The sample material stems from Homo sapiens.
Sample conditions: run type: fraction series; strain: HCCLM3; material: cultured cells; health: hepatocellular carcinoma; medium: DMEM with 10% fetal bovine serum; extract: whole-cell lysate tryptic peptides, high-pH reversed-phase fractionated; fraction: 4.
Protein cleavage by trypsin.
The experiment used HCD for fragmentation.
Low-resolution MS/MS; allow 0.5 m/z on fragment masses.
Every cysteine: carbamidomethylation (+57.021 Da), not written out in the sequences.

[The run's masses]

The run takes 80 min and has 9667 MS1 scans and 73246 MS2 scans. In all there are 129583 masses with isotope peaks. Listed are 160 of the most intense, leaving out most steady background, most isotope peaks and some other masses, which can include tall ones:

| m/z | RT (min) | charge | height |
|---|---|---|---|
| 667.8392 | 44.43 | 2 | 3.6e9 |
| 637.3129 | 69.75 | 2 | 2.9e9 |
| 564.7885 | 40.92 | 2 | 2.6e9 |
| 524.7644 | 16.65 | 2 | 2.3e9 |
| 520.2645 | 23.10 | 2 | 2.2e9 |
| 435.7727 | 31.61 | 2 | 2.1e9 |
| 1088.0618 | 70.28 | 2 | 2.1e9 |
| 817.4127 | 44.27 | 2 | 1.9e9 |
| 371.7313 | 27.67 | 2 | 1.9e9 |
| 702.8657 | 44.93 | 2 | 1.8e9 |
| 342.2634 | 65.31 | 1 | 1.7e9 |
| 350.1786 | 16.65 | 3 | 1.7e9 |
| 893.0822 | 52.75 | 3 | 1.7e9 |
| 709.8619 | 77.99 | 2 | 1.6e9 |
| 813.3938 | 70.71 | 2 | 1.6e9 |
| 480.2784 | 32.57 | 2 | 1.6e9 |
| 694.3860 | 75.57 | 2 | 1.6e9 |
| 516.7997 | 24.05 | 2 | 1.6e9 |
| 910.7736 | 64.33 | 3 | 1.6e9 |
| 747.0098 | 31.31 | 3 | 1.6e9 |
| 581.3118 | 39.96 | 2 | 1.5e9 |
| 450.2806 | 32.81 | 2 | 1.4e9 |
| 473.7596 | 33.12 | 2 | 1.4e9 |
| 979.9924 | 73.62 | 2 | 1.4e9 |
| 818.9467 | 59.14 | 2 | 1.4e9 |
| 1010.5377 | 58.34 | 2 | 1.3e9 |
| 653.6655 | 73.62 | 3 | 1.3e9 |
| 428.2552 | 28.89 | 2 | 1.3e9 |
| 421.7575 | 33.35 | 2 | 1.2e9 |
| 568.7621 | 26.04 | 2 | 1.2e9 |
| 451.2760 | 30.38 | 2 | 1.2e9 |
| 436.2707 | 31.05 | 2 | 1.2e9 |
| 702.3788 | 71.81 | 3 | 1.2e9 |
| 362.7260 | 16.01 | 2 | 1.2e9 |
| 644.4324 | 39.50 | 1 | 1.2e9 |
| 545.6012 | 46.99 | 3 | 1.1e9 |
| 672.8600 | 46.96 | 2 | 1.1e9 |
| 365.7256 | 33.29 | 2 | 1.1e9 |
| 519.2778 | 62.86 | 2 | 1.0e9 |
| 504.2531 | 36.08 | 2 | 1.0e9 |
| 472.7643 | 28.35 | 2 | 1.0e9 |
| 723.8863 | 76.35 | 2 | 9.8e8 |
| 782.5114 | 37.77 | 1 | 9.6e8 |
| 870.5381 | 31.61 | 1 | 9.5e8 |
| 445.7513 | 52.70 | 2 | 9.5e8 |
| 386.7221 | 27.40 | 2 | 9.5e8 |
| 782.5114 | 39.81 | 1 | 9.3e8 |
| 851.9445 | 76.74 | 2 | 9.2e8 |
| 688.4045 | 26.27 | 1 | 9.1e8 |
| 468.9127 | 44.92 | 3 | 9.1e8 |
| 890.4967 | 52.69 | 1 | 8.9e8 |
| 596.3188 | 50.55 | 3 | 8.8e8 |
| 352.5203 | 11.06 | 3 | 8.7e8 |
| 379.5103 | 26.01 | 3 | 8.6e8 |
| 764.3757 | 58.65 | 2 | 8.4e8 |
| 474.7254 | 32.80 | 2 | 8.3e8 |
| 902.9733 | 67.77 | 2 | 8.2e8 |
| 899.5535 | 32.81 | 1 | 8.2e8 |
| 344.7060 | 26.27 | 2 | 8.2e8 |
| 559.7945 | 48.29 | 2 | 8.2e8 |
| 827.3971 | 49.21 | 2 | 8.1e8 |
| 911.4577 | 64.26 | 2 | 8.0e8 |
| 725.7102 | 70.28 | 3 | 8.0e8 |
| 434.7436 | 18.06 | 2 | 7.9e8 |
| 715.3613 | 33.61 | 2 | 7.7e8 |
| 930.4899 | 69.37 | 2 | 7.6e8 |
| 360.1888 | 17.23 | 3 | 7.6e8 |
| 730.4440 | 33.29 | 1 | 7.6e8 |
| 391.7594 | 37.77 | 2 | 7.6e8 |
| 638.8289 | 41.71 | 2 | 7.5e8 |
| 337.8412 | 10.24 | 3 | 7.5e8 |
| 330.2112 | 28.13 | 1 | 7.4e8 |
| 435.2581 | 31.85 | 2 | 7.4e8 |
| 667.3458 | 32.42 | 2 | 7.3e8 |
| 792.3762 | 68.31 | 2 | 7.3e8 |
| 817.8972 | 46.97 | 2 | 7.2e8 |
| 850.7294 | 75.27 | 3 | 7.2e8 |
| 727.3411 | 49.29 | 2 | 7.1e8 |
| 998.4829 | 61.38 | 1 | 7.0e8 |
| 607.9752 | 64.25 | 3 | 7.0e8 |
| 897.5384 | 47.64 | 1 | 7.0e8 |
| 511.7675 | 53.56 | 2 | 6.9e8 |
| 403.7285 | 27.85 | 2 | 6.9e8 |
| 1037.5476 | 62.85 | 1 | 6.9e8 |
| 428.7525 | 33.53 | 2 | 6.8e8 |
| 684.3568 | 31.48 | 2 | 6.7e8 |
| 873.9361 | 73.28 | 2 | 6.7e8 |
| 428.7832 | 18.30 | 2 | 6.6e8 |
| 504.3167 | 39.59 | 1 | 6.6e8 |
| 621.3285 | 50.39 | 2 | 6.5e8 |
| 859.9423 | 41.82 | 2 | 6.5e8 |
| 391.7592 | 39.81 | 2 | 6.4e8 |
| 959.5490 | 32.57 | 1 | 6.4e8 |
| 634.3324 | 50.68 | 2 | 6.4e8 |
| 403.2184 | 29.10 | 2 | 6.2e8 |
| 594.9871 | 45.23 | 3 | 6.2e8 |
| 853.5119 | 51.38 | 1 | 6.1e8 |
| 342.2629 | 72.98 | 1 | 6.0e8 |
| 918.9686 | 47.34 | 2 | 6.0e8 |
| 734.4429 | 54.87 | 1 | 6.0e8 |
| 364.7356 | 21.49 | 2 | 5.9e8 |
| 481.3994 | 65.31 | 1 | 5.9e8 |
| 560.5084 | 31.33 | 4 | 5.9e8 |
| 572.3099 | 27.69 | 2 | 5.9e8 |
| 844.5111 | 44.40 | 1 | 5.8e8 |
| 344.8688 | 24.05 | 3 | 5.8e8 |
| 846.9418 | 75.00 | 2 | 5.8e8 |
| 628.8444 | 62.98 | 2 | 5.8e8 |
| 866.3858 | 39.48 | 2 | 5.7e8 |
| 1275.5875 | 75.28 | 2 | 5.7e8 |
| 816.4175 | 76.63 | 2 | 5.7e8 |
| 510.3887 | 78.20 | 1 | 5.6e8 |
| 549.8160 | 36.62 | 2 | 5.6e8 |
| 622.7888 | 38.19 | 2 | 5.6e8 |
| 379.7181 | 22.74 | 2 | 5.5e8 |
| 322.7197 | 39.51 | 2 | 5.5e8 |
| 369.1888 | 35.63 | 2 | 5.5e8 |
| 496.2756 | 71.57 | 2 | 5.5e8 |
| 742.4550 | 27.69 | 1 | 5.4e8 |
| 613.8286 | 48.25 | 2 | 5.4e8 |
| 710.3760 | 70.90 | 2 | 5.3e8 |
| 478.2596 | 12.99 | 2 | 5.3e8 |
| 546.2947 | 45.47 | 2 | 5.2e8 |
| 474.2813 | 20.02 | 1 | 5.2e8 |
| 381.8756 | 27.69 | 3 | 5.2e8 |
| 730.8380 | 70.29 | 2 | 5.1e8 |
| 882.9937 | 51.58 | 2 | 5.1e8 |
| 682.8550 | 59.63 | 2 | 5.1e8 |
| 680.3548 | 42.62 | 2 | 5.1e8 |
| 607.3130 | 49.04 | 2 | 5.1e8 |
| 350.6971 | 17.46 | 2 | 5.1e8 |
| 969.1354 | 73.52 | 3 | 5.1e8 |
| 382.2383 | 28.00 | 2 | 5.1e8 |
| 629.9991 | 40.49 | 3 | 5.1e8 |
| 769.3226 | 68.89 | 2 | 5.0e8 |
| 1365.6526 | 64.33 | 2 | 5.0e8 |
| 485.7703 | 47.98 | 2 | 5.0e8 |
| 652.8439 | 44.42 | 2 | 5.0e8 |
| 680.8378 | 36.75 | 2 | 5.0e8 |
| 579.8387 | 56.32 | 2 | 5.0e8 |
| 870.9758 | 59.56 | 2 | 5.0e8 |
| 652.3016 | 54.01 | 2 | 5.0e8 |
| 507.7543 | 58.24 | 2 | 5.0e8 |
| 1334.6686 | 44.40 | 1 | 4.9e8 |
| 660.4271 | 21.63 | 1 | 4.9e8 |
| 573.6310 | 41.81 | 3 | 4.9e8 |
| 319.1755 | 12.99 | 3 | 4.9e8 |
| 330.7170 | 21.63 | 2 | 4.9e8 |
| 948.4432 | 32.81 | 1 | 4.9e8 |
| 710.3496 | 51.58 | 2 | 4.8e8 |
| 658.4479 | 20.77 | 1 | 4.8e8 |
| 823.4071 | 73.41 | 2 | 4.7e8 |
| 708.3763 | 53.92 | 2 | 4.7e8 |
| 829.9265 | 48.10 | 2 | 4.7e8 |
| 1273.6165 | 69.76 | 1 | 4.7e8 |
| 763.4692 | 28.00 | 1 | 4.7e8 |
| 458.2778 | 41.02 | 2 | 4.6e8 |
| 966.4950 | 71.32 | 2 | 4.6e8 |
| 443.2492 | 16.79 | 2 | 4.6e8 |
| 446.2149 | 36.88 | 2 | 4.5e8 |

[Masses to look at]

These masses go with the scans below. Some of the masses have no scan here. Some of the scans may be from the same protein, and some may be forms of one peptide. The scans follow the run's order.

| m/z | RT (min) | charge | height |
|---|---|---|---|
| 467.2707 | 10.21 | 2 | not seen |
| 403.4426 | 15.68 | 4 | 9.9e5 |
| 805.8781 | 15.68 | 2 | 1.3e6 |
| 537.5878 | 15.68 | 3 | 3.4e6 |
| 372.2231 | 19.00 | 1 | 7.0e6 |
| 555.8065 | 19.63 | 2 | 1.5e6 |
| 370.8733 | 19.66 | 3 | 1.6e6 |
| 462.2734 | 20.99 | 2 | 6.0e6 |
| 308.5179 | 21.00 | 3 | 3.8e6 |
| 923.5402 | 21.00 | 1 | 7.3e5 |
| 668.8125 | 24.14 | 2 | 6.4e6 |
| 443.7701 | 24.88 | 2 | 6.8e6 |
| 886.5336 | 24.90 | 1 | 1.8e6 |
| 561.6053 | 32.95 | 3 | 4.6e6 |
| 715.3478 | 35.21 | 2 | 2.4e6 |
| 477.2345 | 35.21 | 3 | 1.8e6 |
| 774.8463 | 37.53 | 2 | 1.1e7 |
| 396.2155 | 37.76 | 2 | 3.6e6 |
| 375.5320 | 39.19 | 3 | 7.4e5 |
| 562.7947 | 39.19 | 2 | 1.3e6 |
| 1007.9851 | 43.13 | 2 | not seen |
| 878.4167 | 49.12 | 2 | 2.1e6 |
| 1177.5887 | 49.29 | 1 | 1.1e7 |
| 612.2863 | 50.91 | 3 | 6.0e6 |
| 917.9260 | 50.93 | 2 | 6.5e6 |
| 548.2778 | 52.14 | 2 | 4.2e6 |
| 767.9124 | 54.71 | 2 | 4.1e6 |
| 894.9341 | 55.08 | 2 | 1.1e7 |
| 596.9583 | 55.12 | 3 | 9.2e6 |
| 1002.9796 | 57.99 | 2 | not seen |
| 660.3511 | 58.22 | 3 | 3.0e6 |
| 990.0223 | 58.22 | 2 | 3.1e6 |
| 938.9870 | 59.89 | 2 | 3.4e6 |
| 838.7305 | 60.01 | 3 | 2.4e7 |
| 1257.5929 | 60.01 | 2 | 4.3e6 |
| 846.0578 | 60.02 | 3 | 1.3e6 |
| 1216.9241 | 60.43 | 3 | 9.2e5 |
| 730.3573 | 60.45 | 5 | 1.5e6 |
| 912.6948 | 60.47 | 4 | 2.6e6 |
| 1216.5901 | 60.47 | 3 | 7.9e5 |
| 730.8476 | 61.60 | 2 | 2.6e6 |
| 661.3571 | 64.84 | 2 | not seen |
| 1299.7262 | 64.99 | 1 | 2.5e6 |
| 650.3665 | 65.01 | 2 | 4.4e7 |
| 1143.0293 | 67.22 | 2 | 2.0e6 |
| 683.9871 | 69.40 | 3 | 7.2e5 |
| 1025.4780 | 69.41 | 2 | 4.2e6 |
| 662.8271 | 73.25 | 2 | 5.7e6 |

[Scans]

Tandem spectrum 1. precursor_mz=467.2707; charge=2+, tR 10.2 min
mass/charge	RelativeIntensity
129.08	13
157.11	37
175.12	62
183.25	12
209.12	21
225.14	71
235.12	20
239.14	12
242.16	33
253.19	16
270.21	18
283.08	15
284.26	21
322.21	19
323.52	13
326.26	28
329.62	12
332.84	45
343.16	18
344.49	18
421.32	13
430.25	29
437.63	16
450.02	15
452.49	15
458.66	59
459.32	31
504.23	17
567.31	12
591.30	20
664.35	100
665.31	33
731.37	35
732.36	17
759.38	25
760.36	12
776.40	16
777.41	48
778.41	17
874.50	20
Candidate sequences:
#1 RIPHSPAR 0.99
Protein: Liprin-alpha-1 (PPFIA1, Q13136)
Assigned peaks:
129.08,a1+
157.11,y1-H2O+
175.12,y1+
242.16,a2+
253.19,b2-NH3+
270.21,b2+
284.26,y5++
332.84,y6++
343.16,y3+
430.25,y4+
458.66,p-H2O++
504.23,b4+
567.31,y5+
591.30,b5+
664.35,y6+
665.31,y6+ 13C
759.38,b7+
777.41,y7+
778.41,y7+ 13C

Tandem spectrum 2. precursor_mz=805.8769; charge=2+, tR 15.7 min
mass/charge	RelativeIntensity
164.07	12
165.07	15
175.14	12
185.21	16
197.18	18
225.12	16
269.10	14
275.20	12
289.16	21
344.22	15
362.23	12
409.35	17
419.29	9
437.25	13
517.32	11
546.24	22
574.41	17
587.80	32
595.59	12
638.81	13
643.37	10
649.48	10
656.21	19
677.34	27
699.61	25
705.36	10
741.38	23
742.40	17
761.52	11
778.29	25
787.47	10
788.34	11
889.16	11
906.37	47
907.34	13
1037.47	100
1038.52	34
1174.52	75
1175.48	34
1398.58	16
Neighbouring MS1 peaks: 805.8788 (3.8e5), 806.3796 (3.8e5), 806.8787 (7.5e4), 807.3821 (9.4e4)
Candidate sequences:
#1 VISHHMQTCVENR 0.99
Protein: tRNA (32-2'-O)-methyltransferase regulator THADA (THADA, Q6YHU6)
Assigned peaks:
175.14,y1+
185.21,a2+
289.16,y2+
409.35,a4+
419.29,b4-H2O+
437.25,b4+
517.32,y4+
546.24,a5+
574.41,b5+
587.80,y9++
656.21,y10++
677.34,y5+
705.36,b6+
778.29,y6+
906.37,y7+
907.34,y7+ 13C
1037.47,y8+
1038.52,y8+ 13C
1174.52,y9+
1175.48,y9+ 13C
1398.58,y11+

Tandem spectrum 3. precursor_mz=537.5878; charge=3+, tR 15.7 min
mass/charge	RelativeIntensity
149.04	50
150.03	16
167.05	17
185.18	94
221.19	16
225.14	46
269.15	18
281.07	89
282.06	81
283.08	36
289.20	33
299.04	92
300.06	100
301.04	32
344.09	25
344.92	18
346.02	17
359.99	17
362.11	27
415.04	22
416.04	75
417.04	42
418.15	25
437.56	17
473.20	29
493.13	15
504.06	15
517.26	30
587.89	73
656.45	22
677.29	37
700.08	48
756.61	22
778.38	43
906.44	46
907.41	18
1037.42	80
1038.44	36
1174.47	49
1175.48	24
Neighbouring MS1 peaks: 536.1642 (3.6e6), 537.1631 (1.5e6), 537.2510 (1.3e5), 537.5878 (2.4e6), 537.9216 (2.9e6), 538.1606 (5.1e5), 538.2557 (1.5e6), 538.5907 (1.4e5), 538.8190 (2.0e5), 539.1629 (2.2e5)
Same neutral mass as scan 2, at another charge and at about the same time. The peaks in common include scan 2's y4+, y5+, y6+, y7+, y8+, y9+, y9++ and y10++.
Candidate sequences:
#1 VISHHMQTCVENR 0.99
Protein: tRNA (32-2'-O)-methyltransferase regulator THADA (THADA, Q6YHU6)
Assigned peaks:
185.18,a2+
289.20,y2+
300.06,b3+
344.09,b6-H2O++
418.15,y3+
517.26,y4+
587.89,y9++
656.45,y10++
677.29,y5+
700.08,y11++
756.61,y12++
778.38,y6+
906.44,y7+
907.41,y7+ 13C
1037.42,y8+
1038.44,y8+ 13C
1174.47,y9+
1175.48,y9+ 13C

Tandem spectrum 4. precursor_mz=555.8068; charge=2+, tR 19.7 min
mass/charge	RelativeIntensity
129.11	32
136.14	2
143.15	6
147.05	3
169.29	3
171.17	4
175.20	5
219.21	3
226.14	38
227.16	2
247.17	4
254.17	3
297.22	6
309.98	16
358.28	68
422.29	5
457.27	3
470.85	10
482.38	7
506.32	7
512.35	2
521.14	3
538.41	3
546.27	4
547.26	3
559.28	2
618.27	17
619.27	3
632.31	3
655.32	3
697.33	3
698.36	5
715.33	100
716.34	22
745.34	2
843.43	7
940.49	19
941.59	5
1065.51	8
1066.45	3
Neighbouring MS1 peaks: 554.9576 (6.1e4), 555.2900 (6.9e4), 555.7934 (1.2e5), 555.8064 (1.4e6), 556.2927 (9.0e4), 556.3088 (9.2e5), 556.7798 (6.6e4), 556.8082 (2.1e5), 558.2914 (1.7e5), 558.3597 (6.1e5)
Candidate sequences:
#1 VAPKPPQMSR 0.99
Protein: Stromal interaction molecule 1 (STIM1, Q13586)
Assigned peaks:
143.15,a2+
171.17,b2+
175.20,y1+
309.98,y5++
358.28,y6++
422.29,y7++
470.85,y8++
506.32,y9++
521.14,y4+
618.27,y5+
619.27,y5+ 13C
697.33,y6-H2O+
698.36,y6-NH3+
715.33,y6+
716.34,y6+ 13C
843.43,y7+
940.49,y8+
941.59,y8+ 13C

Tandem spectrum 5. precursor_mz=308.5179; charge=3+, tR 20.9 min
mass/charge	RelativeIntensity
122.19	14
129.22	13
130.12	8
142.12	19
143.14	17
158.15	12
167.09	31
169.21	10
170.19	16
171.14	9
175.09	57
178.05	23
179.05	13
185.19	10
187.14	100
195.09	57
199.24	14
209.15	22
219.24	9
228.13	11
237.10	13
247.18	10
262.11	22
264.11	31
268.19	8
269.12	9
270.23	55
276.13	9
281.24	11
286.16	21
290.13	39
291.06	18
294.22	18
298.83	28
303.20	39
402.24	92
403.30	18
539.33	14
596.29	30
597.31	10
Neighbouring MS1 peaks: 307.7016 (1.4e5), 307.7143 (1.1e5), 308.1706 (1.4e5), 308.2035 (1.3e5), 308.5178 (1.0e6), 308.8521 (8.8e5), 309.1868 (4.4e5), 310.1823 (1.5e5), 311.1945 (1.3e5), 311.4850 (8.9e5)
Candidate sequences:
#1 TILGHVQR 0.99
Protein: ATP-dependent 6-phosphofructokinase, platelet type (PFKP, Q01813)
Assigned peaks:
175.09,y1+
187.14,a2+
270.23,y4++
286.16,y2-NH3+
298.83,y5++
303.20,y2+
402.24,y3+
403.30,y3+ 13C
539.33,y4+
596.29,y5+
597.31,y5+ 13C

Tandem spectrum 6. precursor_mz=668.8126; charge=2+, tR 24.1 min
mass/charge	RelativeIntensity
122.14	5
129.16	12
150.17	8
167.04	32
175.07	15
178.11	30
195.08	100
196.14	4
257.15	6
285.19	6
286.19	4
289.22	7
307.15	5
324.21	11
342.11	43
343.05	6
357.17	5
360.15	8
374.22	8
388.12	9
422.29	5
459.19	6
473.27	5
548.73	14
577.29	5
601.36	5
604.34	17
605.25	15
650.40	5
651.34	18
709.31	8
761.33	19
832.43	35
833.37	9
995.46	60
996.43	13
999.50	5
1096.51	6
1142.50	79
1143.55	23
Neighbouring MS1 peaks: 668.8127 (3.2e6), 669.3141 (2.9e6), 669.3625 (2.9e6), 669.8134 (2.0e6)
Candidate sequences:
#1 GHFYACQVAQR 0.99
Protein: Insulin-like growth factor 2 mRNA-binding protein 3 (IGF2BP3, O00425)
Assigned peaks:
167.04,a2+
175.07,y1+
195.08,b2+
285.19,y2-H2O+
324.21,b3-H2O+
342.11,b3+
357.17,y3-NH3+
374.22,y3+
473.27,y4+
601.36,y5+
761.33,y6+
832.43,y7+
833.37,y7+ 13C
995.46,y8+
996.43,y8+ 13C
1142.50,y9+
1143.55,y9+ 13C

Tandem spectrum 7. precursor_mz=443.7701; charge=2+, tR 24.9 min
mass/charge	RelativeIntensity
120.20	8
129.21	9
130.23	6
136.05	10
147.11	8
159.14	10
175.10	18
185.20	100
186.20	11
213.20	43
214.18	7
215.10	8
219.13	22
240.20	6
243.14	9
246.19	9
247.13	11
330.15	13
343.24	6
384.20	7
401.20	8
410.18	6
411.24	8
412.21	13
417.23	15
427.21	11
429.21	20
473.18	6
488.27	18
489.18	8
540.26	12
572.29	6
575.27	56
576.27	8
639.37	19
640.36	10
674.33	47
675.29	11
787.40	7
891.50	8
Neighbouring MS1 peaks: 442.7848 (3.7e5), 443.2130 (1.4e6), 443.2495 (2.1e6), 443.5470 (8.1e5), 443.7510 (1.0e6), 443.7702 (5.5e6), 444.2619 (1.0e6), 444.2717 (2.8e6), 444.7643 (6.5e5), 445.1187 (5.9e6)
Candidate sequences:
#1 VLVSAGNVK 0.99
Protein: Cytoplasmic dynein 1 heavy chain 1 (DYNC1H1, Q14204)
Assigned peaks:
147.11,y1+
185.20,a2+
213.20,b2+
246.19,y2+
343.24,y3-NH3+
417.23,y4+
488.27,y5+
489.18,y5+ 13C
575.27,y6+
576.27,y6+ 13C
674.33,y7+
675.29,y7+ 13C
787.40,y8+

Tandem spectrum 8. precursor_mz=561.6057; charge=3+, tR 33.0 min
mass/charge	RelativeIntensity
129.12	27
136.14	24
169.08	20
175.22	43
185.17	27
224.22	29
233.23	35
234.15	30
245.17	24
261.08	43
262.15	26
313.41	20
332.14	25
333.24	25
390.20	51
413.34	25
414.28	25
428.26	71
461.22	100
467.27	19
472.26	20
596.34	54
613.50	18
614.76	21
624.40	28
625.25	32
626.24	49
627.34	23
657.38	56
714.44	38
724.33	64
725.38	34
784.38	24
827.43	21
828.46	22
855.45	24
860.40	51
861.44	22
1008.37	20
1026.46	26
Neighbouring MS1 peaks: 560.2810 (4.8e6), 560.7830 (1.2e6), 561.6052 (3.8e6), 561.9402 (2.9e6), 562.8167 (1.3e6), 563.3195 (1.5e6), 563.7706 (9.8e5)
Candidate sequences:
#1 RFYEQMNGPVAGASR 0.99
Protein: Elongation factor 1-delta (EEF1D, P29692)
Assigned peaks:
129.12,a1+
136.14,imm(Y)
175.22,y1+
245.17,y2-NH3+
262.15,y2+
333.24,y3+
390.20,y4+
428.26,b6++
461.22,y5+
467.27,b3+
596.34,b4+
657.38,y7+
714.44,y8+
724.33,b5+
725.38,b5+ 13C
827.43,a6+
828.46,y9+
855.45,b6+
1026.46,b8+

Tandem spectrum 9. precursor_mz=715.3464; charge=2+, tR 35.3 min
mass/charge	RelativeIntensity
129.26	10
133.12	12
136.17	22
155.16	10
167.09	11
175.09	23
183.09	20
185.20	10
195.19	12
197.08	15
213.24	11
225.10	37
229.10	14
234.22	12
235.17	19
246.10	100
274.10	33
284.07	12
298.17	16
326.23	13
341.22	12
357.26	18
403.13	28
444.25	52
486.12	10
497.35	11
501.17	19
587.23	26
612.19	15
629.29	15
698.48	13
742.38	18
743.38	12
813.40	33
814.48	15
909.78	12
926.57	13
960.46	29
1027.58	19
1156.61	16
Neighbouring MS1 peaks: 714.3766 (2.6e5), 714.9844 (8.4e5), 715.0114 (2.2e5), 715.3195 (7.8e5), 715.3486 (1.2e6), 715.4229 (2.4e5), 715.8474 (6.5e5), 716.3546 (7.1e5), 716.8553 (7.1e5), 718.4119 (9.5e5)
Candidate sequences:
#1 CLETLAIQCGHK 0.99
Protein: Rho GTPase-activating protein 45 (ARHGAP45, Q92619)
Assigned peaks:
133.12,a1+
246.10,a2+
274.10,b2+
284.07,y2+
341.22,y3+
403.13,b3+
486.12,b4-H2O+
501.17,y4+
612.19,y5-NH3+
629.29,y5+
742.38,y6+
813.40,y7+
814.48,y7+ 13C
926.57,y8+
1027.58,y9+
1156.61,y10+

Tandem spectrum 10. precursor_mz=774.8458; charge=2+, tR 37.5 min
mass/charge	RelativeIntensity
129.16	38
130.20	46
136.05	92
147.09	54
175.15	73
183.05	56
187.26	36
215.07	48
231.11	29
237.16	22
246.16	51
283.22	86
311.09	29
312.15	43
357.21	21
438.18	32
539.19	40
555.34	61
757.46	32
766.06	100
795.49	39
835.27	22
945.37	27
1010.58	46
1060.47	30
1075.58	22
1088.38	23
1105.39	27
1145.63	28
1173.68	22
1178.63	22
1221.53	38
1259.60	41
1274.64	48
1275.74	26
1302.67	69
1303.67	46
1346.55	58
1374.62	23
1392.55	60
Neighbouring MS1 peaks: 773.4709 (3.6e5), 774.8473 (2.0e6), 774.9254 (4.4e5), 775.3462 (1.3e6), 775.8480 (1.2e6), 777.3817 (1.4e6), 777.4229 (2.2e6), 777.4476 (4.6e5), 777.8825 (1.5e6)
Candidate sequences: no reliable match

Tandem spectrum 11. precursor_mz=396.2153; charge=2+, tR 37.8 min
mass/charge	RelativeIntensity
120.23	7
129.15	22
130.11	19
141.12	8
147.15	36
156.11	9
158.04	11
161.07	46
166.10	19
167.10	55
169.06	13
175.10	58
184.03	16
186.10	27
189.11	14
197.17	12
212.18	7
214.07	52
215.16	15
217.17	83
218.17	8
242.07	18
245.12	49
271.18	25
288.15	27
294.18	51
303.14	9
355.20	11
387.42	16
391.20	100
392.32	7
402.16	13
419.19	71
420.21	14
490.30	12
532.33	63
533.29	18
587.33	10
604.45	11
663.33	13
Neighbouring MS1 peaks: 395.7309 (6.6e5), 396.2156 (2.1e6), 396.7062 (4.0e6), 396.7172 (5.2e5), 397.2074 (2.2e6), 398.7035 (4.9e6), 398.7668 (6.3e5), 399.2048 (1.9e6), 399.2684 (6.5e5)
Candidate sequences: none found

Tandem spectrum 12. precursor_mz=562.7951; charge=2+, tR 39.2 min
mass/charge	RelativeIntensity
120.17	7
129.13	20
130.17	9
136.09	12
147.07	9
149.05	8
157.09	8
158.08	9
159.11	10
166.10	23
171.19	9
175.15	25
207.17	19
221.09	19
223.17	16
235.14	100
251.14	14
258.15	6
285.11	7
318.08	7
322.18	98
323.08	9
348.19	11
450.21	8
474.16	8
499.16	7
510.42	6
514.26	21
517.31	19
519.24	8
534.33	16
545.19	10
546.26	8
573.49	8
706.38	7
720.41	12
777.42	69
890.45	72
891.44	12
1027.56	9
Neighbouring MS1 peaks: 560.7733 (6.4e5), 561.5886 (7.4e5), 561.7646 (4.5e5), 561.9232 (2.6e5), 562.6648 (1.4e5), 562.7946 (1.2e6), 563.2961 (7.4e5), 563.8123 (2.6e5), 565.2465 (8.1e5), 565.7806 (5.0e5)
Candidate sequences:
#1 PHLGSVPDFR 0.99
Protein: Liprin-alpha-1 (PPFIA1, Q13136)
Assigned peaks:
120.17,imm(F)
157.09,y1-H2O+
158.08,y1-NH3+
175.15,y1+
207.17,a2+
235.14,b2+
322.18,y2+
348.19,b3+
514.26,y9++
517.31,y4-NH3+
534.33,y4+
573.49,b6-H2O+
720.41,y6+
777.42,y7+
890.45,y8+
891.44,y8+ 13C
1027.56,y9+

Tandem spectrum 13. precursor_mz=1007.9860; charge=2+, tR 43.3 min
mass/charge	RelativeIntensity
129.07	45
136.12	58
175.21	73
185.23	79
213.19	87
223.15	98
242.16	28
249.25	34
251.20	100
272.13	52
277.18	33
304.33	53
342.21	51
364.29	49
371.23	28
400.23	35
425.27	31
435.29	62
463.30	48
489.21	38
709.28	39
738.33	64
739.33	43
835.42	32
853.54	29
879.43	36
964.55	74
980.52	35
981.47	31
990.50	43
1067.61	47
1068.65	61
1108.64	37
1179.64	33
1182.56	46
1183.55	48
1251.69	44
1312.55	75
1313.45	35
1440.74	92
Candidate sequences:
#1 YIPDEM[Oxidation]AAQQNPLQQPR 0.99
Protein: Insulin-like growth factor 2 mRNA-binding protein 3 (IGF2BP3, O00425)
Assigned peaks:
175.21,y1+
249.25,a2+
272.13,y2+
277.18,b2+
400.23,y3+
489.21,b4+
738.33,y6+
980.52,y8+
1108.64,y9+
1179.64,y10+

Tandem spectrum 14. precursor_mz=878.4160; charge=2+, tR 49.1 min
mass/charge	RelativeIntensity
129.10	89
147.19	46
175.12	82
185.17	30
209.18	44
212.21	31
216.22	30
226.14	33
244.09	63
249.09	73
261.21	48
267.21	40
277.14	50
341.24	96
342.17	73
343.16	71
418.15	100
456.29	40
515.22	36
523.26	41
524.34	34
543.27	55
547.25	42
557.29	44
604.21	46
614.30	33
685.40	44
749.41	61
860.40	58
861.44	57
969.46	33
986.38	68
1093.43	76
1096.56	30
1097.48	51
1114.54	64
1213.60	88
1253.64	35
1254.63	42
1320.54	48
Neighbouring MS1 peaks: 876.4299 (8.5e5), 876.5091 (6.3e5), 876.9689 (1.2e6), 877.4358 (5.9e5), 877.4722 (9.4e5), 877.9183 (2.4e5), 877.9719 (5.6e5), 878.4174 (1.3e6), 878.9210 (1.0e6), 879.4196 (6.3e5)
Candidate sequences:
#1 FEEHVQSVDIAAFNK with a sodium ion in place of a proton (+21.982 Da); the site is not settled 0.90
Protein: Elongation factor 1-delta (EEF1D, P29692)
Assigned peaks:
129.10,y1-H2O+
147.19,y1+
249.09,a2+
261.21,y2+
277.14,b2+
515.22,a4+
543.27,b4+
547.25,b9++
614.30,a5+
986.38,y9+
1093.43,b9+
1096.56,y10-H2O+
1114.54,y10+
1213.60,y11+

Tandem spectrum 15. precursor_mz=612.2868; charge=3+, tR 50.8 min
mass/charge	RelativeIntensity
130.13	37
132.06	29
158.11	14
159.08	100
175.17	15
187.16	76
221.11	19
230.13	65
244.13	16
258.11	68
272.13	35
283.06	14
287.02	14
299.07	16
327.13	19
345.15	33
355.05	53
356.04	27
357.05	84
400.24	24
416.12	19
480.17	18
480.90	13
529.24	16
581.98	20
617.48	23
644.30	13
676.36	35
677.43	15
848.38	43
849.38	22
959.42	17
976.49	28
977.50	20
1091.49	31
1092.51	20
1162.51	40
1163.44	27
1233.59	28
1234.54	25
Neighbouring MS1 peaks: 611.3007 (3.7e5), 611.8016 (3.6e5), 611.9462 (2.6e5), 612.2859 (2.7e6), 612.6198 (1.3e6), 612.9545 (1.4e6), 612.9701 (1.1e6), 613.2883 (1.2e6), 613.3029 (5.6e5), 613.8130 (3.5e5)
Candidate sequences:
#1 AWSAWAADQGDFEKPR 0.99
Protein: Epidermal growth factor receptor kinase substrate 8 (EPS8, Q12929)
Assigned peaks:
158.11,y1-NH3+
159.08,imm(W)
175.17,y1+
230.13,a2+
258.11,b2+
272.13,y2+
327.13,b3-H2O+
345.15,b3+
400.24,y3+
416.12,b4+
480.17,y8-NH3++ or y8-H2O++
529.24,y4+
581.98,y10++
617.48,y11++
676.36,y5+
677.43,y5+ 13C
848.38,y7+
849.38,y7+ 13C
959.42,y8-NH3+ or a9+
976.49,y8+
977.50,y8+ 13C
1091.49,y9+
1092.51,y9+ 13C
1162.51,y10+
1163.44,y10+ 13C
1233.59,y11+
1234.54,y11+ 13C

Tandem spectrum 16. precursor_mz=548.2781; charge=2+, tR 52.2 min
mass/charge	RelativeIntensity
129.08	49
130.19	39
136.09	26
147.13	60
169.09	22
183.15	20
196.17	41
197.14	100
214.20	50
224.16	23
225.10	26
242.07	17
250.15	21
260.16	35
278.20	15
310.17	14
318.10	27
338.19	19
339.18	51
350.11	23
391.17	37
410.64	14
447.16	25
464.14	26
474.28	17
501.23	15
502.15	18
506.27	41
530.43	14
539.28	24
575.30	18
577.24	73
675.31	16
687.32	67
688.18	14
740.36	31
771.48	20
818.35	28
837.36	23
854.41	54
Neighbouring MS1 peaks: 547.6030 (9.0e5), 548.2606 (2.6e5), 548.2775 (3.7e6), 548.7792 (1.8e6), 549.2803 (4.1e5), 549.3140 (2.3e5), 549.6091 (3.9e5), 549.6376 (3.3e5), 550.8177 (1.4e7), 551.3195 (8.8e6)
Candidate sequences:
#1 QLNYADMLK 0.99
Protein: Cytoplasmic dynein 1 heavy chain 1 (DYNC1H1, Q14204)
Assigned peaks:
129.08,y1-H2O+
136.09,imm(Y)
147.13,y1+
214.20,a2+
224.16,b2-H2O+
225.10,b2-NH3+
242.07,b2+
260.16,y2+
338.19,b3-H2O+
339.18,b3-NH3+
391.17,y3+
501.23,b4-H2O+
502.15,b4-NH3+
506.27,y4+
539.28,p-H2O++
577.24,y5+
687.32,b6-H2O+
688.18,b6-H2O+ 13C
740.36,y6+
818.35,b7-H2O+
837.36,y7-NH3+
854.41,y7+

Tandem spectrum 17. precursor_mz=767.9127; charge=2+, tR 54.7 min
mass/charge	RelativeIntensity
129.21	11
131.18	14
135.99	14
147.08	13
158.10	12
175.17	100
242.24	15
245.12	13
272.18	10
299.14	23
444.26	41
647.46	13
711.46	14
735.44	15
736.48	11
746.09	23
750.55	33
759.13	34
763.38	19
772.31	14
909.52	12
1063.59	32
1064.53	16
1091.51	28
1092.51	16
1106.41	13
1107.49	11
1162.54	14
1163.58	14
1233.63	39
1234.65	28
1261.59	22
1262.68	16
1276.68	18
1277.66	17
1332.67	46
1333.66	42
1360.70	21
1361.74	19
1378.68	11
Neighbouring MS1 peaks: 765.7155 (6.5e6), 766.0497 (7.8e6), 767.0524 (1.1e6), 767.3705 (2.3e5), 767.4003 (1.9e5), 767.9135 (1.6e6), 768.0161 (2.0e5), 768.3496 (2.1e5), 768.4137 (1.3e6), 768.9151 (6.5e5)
Candidate sequences:
#1 IQGLTVEQAEAVVR and a sodium ion in place of a proton (+21.982 Da), position not fixed by the fragments 0.90
Protein: Cytoplasmic dynein 1 heavy chain 1 (DYNC1H1, Q14204)
Assigned peaks:
158.10,y1-NH3+
175.17,y1+
242.24,b2+
299.14,b3+
444.26,y4+
647.46,y12++
711.46,y13++
759.13,p-H2O++
763.38,b7+
772.31,y7+
1091.51,b10+
1092.51,b10+ 13C
1162.54,b11+
1233.63,a12+
1261.59,b12+
1262.68,b12+ 13C
1276.68,y12-NH3+
1277.66,y12-NH3+ 13C
1332.67,a13+
1360.70,b13+
1361.74,b13+ 13C

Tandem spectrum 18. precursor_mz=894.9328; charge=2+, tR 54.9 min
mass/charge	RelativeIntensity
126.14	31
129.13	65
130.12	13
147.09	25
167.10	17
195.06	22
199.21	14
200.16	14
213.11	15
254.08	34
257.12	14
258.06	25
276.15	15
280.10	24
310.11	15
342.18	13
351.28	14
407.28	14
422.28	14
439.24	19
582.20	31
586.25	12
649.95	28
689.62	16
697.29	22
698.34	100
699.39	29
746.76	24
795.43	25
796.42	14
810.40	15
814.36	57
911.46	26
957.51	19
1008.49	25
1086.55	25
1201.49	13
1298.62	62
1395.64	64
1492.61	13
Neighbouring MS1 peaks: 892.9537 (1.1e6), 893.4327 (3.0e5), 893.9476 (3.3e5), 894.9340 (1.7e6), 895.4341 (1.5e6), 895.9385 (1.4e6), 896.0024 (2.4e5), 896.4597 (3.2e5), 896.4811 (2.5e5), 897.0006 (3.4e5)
Candidate sequences:
#1 AKPPPPDEFLDCFQK 0.99
Protein: Epidermal growth factor receptor kinase substrate 8 (EPS8, Q12929)
Assigned peaks:
129.13,y1-H2O+
147.09,y1+
200.16,b2+
257.12,y2-H2O+
258.06,y2-NH3+
280.10,b3-NH3+
422.28,y3+
582.20,y4+
649.95,y10++
697.29,y5+
698.34,y11++
746.76,y12++
795.43,y13++
810.40,y6+
814.36,b8-H2O+
957.51,y7+
1086.55,y8+
1201.49,y9+
1298.62,y10+
1395.64,y11+
1492.61,y12+

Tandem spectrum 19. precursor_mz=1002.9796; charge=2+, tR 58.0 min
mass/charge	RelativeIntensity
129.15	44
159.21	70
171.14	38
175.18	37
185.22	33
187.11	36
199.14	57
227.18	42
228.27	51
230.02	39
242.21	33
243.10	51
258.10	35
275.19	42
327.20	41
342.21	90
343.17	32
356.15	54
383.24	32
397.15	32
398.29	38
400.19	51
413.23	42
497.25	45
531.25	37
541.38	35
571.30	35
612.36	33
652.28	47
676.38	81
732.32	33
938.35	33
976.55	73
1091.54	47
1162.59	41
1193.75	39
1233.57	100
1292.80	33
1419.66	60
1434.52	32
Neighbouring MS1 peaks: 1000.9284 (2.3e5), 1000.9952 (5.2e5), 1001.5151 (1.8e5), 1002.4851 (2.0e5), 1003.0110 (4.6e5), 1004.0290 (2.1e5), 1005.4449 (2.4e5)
Against scan 15, this peptide measures about 170.11 Da heavier. Shared peaks include that scan's y1+, y3+, y5+, y8+, y9+, y10+ and y11+.
Candidate sequences:
#1 VAAWSAWAADQGDFEKPR 0.99
Protein: Epidermal growth factor receptor kinase substrate 8 (EPS8, Q12929)
Assigned peaks:
159.21,imm(W)
171.14,b2+
175.18,y1+
242.21,b3+
400.19,y3+
497.25,b5-H2O+
676.38,y5+
976.55,y8+
1091.54,y9+
1162.59,y10+
1233.57,y11+
1419.66,y12+

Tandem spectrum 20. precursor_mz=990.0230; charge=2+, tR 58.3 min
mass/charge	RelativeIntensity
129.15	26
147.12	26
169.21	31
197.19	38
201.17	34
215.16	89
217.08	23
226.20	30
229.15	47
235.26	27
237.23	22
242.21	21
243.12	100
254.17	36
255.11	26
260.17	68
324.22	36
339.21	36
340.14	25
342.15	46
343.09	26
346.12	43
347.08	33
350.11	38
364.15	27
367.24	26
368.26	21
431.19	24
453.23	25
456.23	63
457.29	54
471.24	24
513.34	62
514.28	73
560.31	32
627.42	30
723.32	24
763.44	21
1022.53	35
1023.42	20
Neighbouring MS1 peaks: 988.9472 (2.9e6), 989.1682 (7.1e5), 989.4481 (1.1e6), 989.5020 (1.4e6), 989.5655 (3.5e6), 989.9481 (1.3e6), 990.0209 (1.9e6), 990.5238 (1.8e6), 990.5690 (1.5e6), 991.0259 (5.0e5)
Candidate sequences:
#1 ELVELSQASPHDISNVLK 0.90
Protein: Rho GTPase-activating protein 45 (ARHGAP45, Q92619)
Assigned peaks:
129.15,y1-H2O+
147.12,y1+
215.16,a2+
242.21,y2-H2O+
243.12,b2+
260.17,y2+
324.22,b3-H2O+
342.15,b3+
453.23,b4-H2O+
471.24,b4+
560.31,y5+
1022.53,y9+
1023.42,y9+ 13C

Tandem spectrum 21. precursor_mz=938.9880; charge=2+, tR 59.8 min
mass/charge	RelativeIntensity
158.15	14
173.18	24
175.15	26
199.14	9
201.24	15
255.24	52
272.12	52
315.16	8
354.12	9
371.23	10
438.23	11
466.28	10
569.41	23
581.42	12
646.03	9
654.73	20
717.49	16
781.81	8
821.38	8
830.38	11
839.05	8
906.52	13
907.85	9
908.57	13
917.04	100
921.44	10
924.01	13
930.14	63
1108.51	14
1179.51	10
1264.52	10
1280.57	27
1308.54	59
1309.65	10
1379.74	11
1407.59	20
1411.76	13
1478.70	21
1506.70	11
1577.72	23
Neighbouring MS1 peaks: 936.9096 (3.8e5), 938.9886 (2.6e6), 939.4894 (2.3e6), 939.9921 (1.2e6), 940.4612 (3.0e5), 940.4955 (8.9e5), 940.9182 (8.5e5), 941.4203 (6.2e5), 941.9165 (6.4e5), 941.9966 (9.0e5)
Candidate sequences:
#1 TVNELQNLSSAEVVVPR, carrying a sodium ion in place of a proton (+21.982 Da) at an undetermined site 0.90
Protein: Insulin-like growth factor 2 mRNA-binding protein 3 (IGF2BP3, O00425)
Assigned peaks:
158.15,y1-NH3+
173.18,a2+
175.15,y1+
201.24,b2+
272.12,y2+
315.16,b3+
354.12,y3-NH3+
371.23,y3+
438.23,a4+
466.28,b4+
569.41,y5+
781.81,y14++
821.38,b7+
839.05,y15++
930.14,p-H2O++
1108.51,b10+
1179.51,b11+
1280.57,a12+
1308.54,b12+
1309.65,b12+ 13C
1407.59,b13+
1411.76,y13+
1478.70,a14+
1506.70,b14+

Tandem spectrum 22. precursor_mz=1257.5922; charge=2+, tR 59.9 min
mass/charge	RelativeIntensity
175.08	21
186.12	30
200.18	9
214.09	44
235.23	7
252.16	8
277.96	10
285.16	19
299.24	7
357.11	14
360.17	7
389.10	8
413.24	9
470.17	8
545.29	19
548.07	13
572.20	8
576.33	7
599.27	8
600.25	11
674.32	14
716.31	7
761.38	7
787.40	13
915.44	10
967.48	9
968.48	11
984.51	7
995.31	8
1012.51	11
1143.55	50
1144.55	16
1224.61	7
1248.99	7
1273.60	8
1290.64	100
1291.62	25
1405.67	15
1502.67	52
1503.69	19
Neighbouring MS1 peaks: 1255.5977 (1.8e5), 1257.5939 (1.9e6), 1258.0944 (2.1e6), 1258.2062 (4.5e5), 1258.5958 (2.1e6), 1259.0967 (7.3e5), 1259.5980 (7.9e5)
Candidate sequences:
#1 NVAQYNANHPDFPMQIEQLER 0.99
Protein: Cytoplasmic dynein 1 heavy chain 1 (DYNC1H1, Q14204)
Assigned peaks:
175.08,y1+
186.12,a2+
214.09,b2+
285.16,b3+
413.24,b4+
545.29,y4+
576.33,b5+
674.32,y5+
761.38,b7+
787.40,y6+
915.44,y7+
984.51,a9+
995.31,b9-NH3+
1012.51,b9+
1143.55,y9+
1144.55,y9+ 13C
1224.61,b11+
1273.60,y10-NH3+
1290.64,y10+
1291.62,y10+ 13C
1405.67,y11+
1502.67,y12+
1503.69,y12+ 13C

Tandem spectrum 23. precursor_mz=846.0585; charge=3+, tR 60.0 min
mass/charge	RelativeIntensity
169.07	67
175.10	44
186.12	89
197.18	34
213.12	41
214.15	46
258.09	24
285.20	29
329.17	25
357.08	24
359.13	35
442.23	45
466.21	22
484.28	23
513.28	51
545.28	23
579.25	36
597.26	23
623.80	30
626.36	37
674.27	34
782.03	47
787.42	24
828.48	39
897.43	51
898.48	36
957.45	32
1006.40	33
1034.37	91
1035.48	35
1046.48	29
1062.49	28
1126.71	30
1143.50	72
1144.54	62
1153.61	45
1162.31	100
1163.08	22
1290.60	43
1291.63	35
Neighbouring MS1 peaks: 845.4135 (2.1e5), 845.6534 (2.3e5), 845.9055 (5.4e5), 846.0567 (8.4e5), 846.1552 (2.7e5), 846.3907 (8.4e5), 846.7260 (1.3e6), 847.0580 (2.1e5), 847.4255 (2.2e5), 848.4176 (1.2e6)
Relative to scan 22, the neutral mass is about 21.98 Da heavier. Shared peaks include that scan's b2+, b3+, y1+, y4+, y5+, y6+, y9+ and y10+.
Candidate sequences:
#1 NVAQYNANHPDFPMQIEQLER with a sodium ion in place of a proton (+21.982 Da) (unlocalised) 0.90
Protein: Cytoplasmic dynein 1 heavy chain 1 (DYNC1H1, Q14204)
Assigned peaks:
175.10,y1+
186.12,a2+
214.15,b2+
285.20,b3+
545.28,y4+
623.80,b11++
674.27,y5+
787.42,y6+
1046.48,y8+
1062.49,y17++
1126.71,y18++
1143.50,y9+
1144.54,y9+ 13C
1162.31,y19++
1290.60,y10+
1291.63,y10+ 13C

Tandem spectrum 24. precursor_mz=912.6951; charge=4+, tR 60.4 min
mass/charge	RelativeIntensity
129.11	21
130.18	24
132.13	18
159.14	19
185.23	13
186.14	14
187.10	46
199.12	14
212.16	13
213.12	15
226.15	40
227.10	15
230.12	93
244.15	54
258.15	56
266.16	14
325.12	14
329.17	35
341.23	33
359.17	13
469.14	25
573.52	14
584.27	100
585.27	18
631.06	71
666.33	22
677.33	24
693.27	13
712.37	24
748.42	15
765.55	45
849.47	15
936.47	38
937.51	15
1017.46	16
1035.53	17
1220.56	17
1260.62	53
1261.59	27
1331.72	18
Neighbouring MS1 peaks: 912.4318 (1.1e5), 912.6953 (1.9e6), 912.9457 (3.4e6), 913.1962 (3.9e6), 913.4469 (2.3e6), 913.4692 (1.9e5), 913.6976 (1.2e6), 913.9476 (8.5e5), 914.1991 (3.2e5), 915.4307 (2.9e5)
Candidate sequences:
#1 AWTQVLLGQAEDKAEVDMDTDAPQVSHKPGGEPK 0.90
Protein: Cytoplasmic dynein 1 heavy chain 1 (DYNC1H1, Q14204)
Assigned peaks:
129.11,y1-H2O+
159.14,imm(W)
187.10,y3++
226.15,y2-H2O+
230.12,a2+
244.15,y2+
258.15,b2+
359.17,b3+
584.27,y6+
585.27,y6+ 13C
631.06,y12++
666.33,y13++
712.37,y7+
849.47,y8+
936.47,y9+
937.51,y9+ 13C
1017.46,y10-H2O+
1035.53,y10+
1260.62,y12+
1261.59,y12+ 13C
1331.72,y13+

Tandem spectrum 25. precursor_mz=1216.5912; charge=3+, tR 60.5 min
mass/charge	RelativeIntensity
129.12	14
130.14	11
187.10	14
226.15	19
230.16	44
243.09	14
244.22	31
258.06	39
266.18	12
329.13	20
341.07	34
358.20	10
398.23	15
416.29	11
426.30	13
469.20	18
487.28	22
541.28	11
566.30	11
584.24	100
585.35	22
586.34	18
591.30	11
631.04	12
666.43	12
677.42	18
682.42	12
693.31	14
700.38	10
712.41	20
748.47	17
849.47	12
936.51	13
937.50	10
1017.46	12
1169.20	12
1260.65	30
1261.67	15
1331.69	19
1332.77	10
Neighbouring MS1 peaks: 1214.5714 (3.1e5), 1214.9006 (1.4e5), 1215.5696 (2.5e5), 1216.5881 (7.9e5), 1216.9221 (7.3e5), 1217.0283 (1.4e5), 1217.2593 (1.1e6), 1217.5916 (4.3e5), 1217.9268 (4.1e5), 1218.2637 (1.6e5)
The same neutral mass as scan 24, in a different charge state and at about the same time. The peaks in common include that scan's y3++, y6+, y7+, y8+, y9+, y12+, y13+ and y13++.
Candidate sequences:
#1 AWTQVLLGQAEDKAEVDMDTDAPQVSHKPGGEPK 0.90
Protein: Cytoplasmic dynein 1 heavy chain 1 (DYNC1H1, Q14204)
Assigned peaks:
129.12,y1-H2O+
187.10,y3++
226.15,y2-H2O+
230.16,a2+
244.22,y2+
258.06,b2+
469.20,b4-H2O+ or y5-H2O+
487.28,y5+ or b4+
566.30,y6-H2O+
584.24,y6+
585.35,y6+ 13C
631.04,y12++ or y18-H2O+++
666.43,y13++
682.42,b6-NH3+
712.41,y7+
849.47,y8+
936.51,y9+
1260.65,y12+
1261.67,y12+ 13C
1331.69,y13+
1332.77,y13+ 13C

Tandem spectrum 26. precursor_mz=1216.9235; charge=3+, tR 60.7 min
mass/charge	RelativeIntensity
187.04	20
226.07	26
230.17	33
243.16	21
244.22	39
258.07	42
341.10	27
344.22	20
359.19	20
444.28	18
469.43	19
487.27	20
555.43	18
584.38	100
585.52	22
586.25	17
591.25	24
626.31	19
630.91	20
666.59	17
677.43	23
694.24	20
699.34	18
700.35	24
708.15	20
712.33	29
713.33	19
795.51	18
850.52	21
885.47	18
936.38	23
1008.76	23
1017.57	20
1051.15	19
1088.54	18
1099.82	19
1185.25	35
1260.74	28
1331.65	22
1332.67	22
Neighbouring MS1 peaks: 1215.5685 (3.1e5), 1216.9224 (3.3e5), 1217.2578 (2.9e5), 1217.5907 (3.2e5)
Candidate sequences:
#1 AWTQVLLGQAEDKAEVDMDTDAPQVSHKPGGEPK selected as M+1 0.90
Protein: Cytoplasmic dynein 1 heavy chain 1 (DYNC1H1, Q14204)
Assigned peaks:
187.04,y3++
226.07,y2-H2O+
230.17,a2+
244.22,y2+
258.07,b2+
341.10,b3-H2O+
359.19,b3+
487.27,y5+ or b4+
584.38,y6+
585.52,y6+ 13C
586.25,b5+
630.91,y12++
666.59,y13++
699.34,b6+
712.33,y7+
795.51,b7-NH3+
936.38,y9+
1017.57,y10-H2O+
1051.15,b19++
1260.74,y12+
1331.65,y13+
1332.67,y13+ 13C

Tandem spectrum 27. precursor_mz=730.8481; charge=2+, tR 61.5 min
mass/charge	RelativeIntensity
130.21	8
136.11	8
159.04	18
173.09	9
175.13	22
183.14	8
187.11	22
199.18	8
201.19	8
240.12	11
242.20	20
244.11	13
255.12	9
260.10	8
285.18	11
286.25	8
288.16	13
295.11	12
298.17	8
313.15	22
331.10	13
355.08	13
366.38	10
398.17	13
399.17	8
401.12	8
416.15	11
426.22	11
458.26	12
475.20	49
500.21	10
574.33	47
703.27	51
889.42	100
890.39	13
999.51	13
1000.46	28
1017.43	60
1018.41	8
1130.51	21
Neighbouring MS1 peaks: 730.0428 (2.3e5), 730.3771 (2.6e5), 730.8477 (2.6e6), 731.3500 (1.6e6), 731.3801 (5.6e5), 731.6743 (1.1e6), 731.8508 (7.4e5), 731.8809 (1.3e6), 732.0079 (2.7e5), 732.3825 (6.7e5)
Candidate sequences:
#1 ADGSLQWEVGGWR 0.99
Protein: RUS family member 1 (RUSF1, Q96GQ5)
Assigned peaks:
175.13,y1+
187.11,b2+
244.11,b3+
313.15,b4-H2O+
331.10,b4+
401.12,y3-NH3+
416.15,a5+
426.22,b5-H2O+
458.26,y4-NH3+
475.20,y4+
500.21,y8-H2O++
574.33,y5+
703.27,y6+
889.42,y7+
890.39,y7+ 13C
999.51,y8-H2O+
1000.46,y8-NH3+
1017.43,y8+
1018.41,y8+ 13C
1130.51,y9+

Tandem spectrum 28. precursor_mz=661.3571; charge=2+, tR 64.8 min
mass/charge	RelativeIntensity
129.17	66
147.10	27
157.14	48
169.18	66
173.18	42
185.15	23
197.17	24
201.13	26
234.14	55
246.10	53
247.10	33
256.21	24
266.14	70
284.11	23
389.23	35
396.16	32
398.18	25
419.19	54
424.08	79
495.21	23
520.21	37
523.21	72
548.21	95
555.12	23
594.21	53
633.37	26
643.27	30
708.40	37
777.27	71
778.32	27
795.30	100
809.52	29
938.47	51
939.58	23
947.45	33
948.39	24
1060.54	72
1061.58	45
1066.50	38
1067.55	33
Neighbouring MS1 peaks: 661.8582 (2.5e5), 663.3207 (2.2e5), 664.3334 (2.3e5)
Candidate sequences:
#1 GVVQELQQAISK and a sodium ion in place of a proton (+21.982 Da), position not fixed by the fragments 0.40
Protein: Elongation factor 1-delta (EEF1D, P29692), if the peptide is right
Assigned peaks:
129.17,a2+ or y1-H2O+
147.10,y1+
157.14,b2+
234.14,y2+
256.21,b3+
938.47,y8+
939.58,y8+ 13C
1066.50,y9+

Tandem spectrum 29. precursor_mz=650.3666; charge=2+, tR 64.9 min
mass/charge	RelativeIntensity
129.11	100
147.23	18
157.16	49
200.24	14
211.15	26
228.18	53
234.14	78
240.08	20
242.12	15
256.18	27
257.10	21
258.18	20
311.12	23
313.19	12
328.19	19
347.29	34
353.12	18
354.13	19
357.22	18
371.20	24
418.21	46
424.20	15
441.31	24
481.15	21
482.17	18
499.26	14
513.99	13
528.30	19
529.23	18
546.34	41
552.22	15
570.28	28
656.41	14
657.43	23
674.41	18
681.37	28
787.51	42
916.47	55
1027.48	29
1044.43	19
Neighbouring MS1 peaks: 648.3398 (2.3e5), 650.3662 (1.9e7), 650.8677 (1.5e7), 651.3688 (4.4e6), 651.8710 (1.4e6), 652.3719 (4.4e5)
Candidate sequences:
#1 GVVQELQQAISK 0.99
Protein: Elongation factor 1-delta (EEF1D, P29692)
Assigned peaks:
129.11,a2+
147.23,y1+
157.16,b2+
228.18,a3+
234.14,y2+
256.18,b3+
347.29,y3+
418.21,y4+
513.99,y9-H2O++
528.30,y5-H2O+
546.34,y5+
656.41,y6-H2O+
657.43,y6-NH3+
674.41,y6+
787.51,y7+
916.47,y8+

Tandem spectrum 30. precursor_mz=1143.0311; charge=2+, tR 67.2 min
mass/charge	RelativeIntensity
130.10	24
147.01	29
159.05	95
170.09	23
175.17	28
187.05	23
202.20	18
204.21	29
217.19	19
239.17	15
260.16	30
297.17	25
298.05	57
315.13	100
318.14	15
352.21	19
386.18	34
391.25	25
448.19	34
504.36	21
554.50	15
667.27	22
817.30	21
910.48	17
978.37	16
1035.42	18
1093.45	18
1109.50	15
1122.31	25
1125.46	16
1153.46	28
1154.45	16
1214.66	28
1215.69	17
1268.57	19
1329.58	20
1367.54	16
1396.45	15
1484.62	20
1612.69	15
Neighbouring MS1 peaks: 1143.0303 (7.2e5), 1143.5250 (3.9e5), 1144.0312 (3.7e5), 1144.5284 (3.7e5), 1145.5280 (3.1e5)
Candidate sequences:
#1 WQASSLPADDLCTENAIMLK + a sodium ion in place of a proton (+21.982 Da) (site open) 0.40
Protein: Cytoplasmic dynein 1 heavy chain 1 (DYNC1H1, Q14204), if the peptide is right
Assigned peaks:
130.10,y1-NH3+
147.01,y1+
260.16,y2+
297.17,b2-H2O+
298.05,b2-NH3+
315.13,b2+
386.18,b3+
391.25,y3+
504.36,y4+
1214.66,y10+
1215.69,y10+ 13C
1329.58,y11+
1612.69,y14+

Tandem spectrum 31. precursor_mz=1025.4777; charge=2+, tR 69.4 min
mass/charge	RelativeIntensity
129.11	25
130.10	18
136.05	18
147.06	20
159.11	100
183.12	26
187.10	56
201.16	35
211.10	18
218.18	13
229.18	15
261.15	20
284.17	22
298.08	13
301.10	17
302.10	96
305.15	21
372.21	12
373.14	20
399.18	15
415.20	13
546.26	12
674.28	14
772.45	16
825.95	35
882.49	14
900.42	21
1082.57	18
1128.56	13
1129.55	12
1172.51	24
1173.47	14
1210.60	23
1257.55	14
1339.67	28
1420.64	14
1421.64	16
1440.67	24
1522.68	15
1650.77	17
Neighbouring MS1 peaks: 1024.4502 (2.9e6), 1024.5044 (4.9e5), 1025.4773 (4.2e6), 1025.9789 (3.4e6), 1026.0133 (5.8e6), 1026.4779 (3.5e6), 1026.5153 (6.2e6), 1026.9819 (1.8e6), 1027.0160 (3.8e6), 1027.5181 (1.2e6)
Candidate sequences:
#1 EVWNTYELDLVNYQNK + a sodium ion in place of a proton (+21.982 Da) (site open) 0.90
Protein: Cytoplasmic dynein 1 heavy chain 1 (DYNC1H1, Q14204)
Assigned peaks:
129.11,y1-H2O+
136.05,imm(Y)
147.06,y1+
159.11,imm(W)
201.16,a2+
211.10,b2-H2O+
229.18,b2+
261.15,y2+
372.21,y3-NH3+
415.20,b3+
1128.56,y9+
1172.51,b9+
1173.47,b9+ 13C
1257.55,y10+
1420.64,y11+

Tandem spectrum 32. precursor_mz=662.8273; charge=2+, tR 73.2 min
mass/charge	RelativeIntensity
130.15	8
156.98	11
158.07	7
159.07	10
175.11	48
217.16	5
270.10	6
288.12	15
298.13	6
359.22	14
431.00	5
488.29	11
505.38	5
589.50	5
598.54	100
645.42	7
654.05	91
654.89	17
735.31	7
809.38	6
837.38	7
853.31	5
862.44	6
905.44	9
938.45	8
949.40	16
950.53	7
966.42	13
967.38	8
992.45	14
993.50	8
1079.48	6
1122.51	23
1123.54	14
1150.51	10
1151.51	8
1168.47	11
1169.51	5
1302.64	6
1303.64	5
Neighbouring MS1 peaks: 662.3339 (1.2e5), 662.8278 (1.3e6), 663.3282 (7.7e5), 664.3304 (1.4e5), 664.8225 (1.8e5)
Candidate sequences:
#1 EWSGLLEELAR plus a sodium ion in place of a proton (+21.982 Da), site not determined 0.80
#2 RMALLM[Oxidation]AEMSR 0.10
The evidence is split between these peptides.
Protein: ATP-dependent 6-phosphofructokinase, platelet type (PFKP, Q01813), if the peptide is right
Assigned peaks (first sequence):
156.98,y1-H2O+
159.07,imm(W)
175.11,y1+
288.12,a2+
298.13,b2-H2O+
359.22,y3+
488.29,y4+
505.38,y9++
589.50,y10-H2O++
598.54,y10++
654.05,p-H2O++
735.31,y6-NH3+
809.38,a7+
837.38,b7+
905.44,y8-NH3+
938.45,a8+
949.40,b8-NH3+
950.53,b8-NH3+ 13C
966.42,b8+
967.38,b8+ 13C
992.45,y9-NH3+
993.50,y9-NH3+ 13C
1079.48,b9+
1122.51,a10+
1150.51,b10+
1151.51,b10+ 13C

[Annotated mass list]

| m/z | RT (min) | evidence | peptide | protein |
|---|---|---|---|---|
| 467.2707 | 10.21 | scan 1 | RIPHSPAR | PPFIA1 |
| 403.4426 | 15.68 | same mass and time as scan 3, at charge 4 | VISHHMQTCVENR | THADA |
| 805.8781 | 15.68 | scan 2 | VISHHMQTCVENR | THADA |
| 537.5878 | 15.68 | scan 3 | VISHHMQTCVENR | THADA |
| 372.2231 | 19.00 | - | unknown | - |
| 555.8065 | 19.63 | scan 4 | VAPKPPQMSR | STIM1 |
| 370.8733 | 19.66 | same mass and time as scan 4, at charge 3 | VAPKPPQMSR | STIM1 |
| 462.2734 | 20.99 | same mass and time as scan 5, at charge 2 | TILGHVQR | PFKP |
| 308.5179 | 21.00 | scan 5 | TILGHVQR | PFKP |
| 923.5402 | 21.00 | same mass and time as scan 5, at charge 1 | TILGHVQR | PFKP |
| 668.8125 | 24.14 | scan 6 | GHFYACQVAQR | IGF2BP3 |
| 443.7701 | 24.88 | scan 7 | VLVSAGNVK | DYNC1H1 |
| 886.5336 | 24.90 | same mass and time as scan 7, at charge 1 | VLVSAGNVK | DYNC1H1 |
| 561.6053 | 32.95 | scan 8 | RFYEQMNGPVAGASR | EEF1D |
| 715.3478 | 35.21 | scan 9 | CLETLAIQCGHK | ARHGAP45 |
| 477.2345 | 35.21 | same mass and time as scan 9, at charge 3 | CLETLAIQCGHK | ARHGAP45 |
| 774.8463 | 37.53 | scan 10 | unknown | - |
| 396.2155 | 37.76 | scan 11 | unknown | - |
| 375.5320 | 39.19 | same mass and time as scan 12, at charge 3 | PHLGSVPDFR | PPFIA1 |
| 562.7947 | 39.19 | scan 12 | PHLGSVPDFR | PPFIA1 |
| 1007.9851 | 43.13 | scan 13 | YIPDEM[Oxidation]AAQQNPLQQPR | IGF2BP3 |
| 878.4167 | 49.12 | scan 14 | FEEHVQSVDIAAFNK + a sodium ion in place of a proton (+21.982 Da) (site open) | EEF1D |
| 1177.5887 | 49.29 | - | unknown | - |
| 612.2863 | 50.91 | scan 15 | AWSAWAADQGDFEKPR | EPS8 |
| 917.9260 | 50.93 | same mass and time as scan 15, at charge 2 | AWSAWAADQGDFEKPR | EPS8 |
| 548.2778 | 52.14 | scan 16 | QLNYADMLK | DYNC1H1 |
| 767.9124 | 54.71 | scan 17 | IQGLTVEQAEAVVR with a sodium ion in place of a proton (+21.982 Da) (unlocalised) | DYNC1H1 |
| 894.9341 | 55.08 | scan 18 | AKPPPPDEFLDCFQK | EPS8 |
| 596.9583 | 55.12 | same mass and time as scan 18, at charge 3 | AKPPPPDEFLDCFQK | EPS8 |
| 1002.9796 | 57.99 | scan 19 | VAAWSAWAADQGDFEKPR | EPS8 |
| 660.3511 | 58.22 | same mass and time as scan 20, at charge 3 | ELVELSQASPHDISNVLK | ARHGAP45 |
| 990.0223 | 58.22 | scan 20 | ELVELSQASPHDISNVLK | ARHGAP45 |
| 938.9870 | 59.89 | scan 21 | TVNELQNLSSAEVVVPR, carrying a sodium ion in place of a proton (+21.982 Da) at an undetermined site | IGF2BP3 |
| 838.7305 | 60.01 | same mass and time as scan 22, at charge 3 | NVAQYNANHPDFPMQIEQLER | DYNC1H1 |
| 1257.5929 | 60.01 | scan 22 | NVAQYNANHPDFPMQIEQLER | DYNC1H1 |
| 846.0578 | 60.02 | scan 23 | NVAQYNANHPDFPMQIEQLER, carrying a sodium ion in place of a proton (+21.982 Da) at an undetermined site | DYNC1H1 |
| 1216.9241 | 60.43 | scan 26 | AWTQVLLGQAEDKAEVDMDTDAPQVSHKPGGEPK selected as M+1 | DYNC1H1 |
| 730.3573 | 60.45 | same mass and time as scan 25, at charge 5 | AWTQVLLGQAEDKAEVDMDTDAPQVSHKPGGEPK | DYNC1H1 |
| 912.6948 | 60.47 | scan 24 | AWTQVLLGQAEDKAEVDMDTDAPQVSHKPGGEPK | DYNC1H1 |
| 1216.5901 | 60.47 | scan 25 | AWTQVLLGQAEDKAEVDMDTDAPQVSHKPGGEPK | DYNC1H1 |
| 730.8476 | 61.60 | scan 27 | ADGSLQWEVGGWR | RUSF1 |
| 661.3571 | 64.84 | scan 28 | GVVQELQQAISK plus a sodium ion in place of a proton (+21.982 Da), site not determined (only a guess) | EEF1D, if the peptide is right |
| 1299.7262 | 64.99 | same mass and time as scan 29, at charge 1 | GVVQELQQAISK | EEF1D |
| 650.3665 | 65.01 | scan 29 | GVVQELQQAISK | EEF1D |
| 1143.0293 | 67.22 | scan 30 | WQASSLPADDLCTENAIMLK + a sodium ion in place of a proton (+21.982 Da) (site open) (only a guess) | DYNC1H1, if the peptide is right |
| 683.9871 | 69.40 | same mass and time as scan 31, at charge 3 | EVWNTYELDLVNYQNK, carrying a sodium ion in place of a proton (+21.982 Da) at an undetermined site | DYNC1H1 |
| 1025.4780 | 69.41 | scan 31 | EVWNTYELDLVNYQNK with a sodium ion in place of a proton (+21.982 Da); the site is not settled | DYNC1H1 |
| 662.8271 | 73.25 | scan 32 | EWSGLLEELAR with a sodium ion in place of a proton (+21.982 Da) (unlocalised) (uncertain) | PFKP, if the peptide is right |

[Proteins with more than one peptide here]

- Scans 1 and 12: 2 peptides of Liprin-alpha-1 (PPFIA1, Q13136). These scans cover residues 526-535 and 704-711 of its 1202 residues.
- Scans 6, 13 and 21: 3 peptides of Insulin-like growth factor 2 mRNA-binding protein 3 (IGF2BP3, O00425). These scans cover residues 153-169, 509-525 and 541-551 of its 579 residues.
- Scans 7, 16, 17, 22, 23, 24, 25, 26 and 31: 6 peptides of Cytoplasmic dynein 1 heavy chain 1 (DYNC1H1, Q14204). These scans cover residues 921-954, 1468-1483, 2096-2104, 2468-2488, 3399-3407 and 3924-3937 of its 4646 residues. Scan 30 may belong here too.
- Scans 8, 14 and 29: 3 peptides of Elongation factor 1-delta (EEF1D, P29692). These scans cover residues 24-38, 96-107 and 266-280 of its 281 residues. Scan 28 may belong here too.
- Scans 9 and 20: 2 peptides of Rho GTPase-activating protein 45 (ARHGAP45, Q92619). These scans cover residues 739-750 and 817-834 of its 1136 residues.
- Scans 15, 18 and 19: 3 peptides of Epidermal growth factor receptor kinase substrate 8 (EPS8, Q12929). These scans cover residues 233-250 and 320-334 of its 822 residues.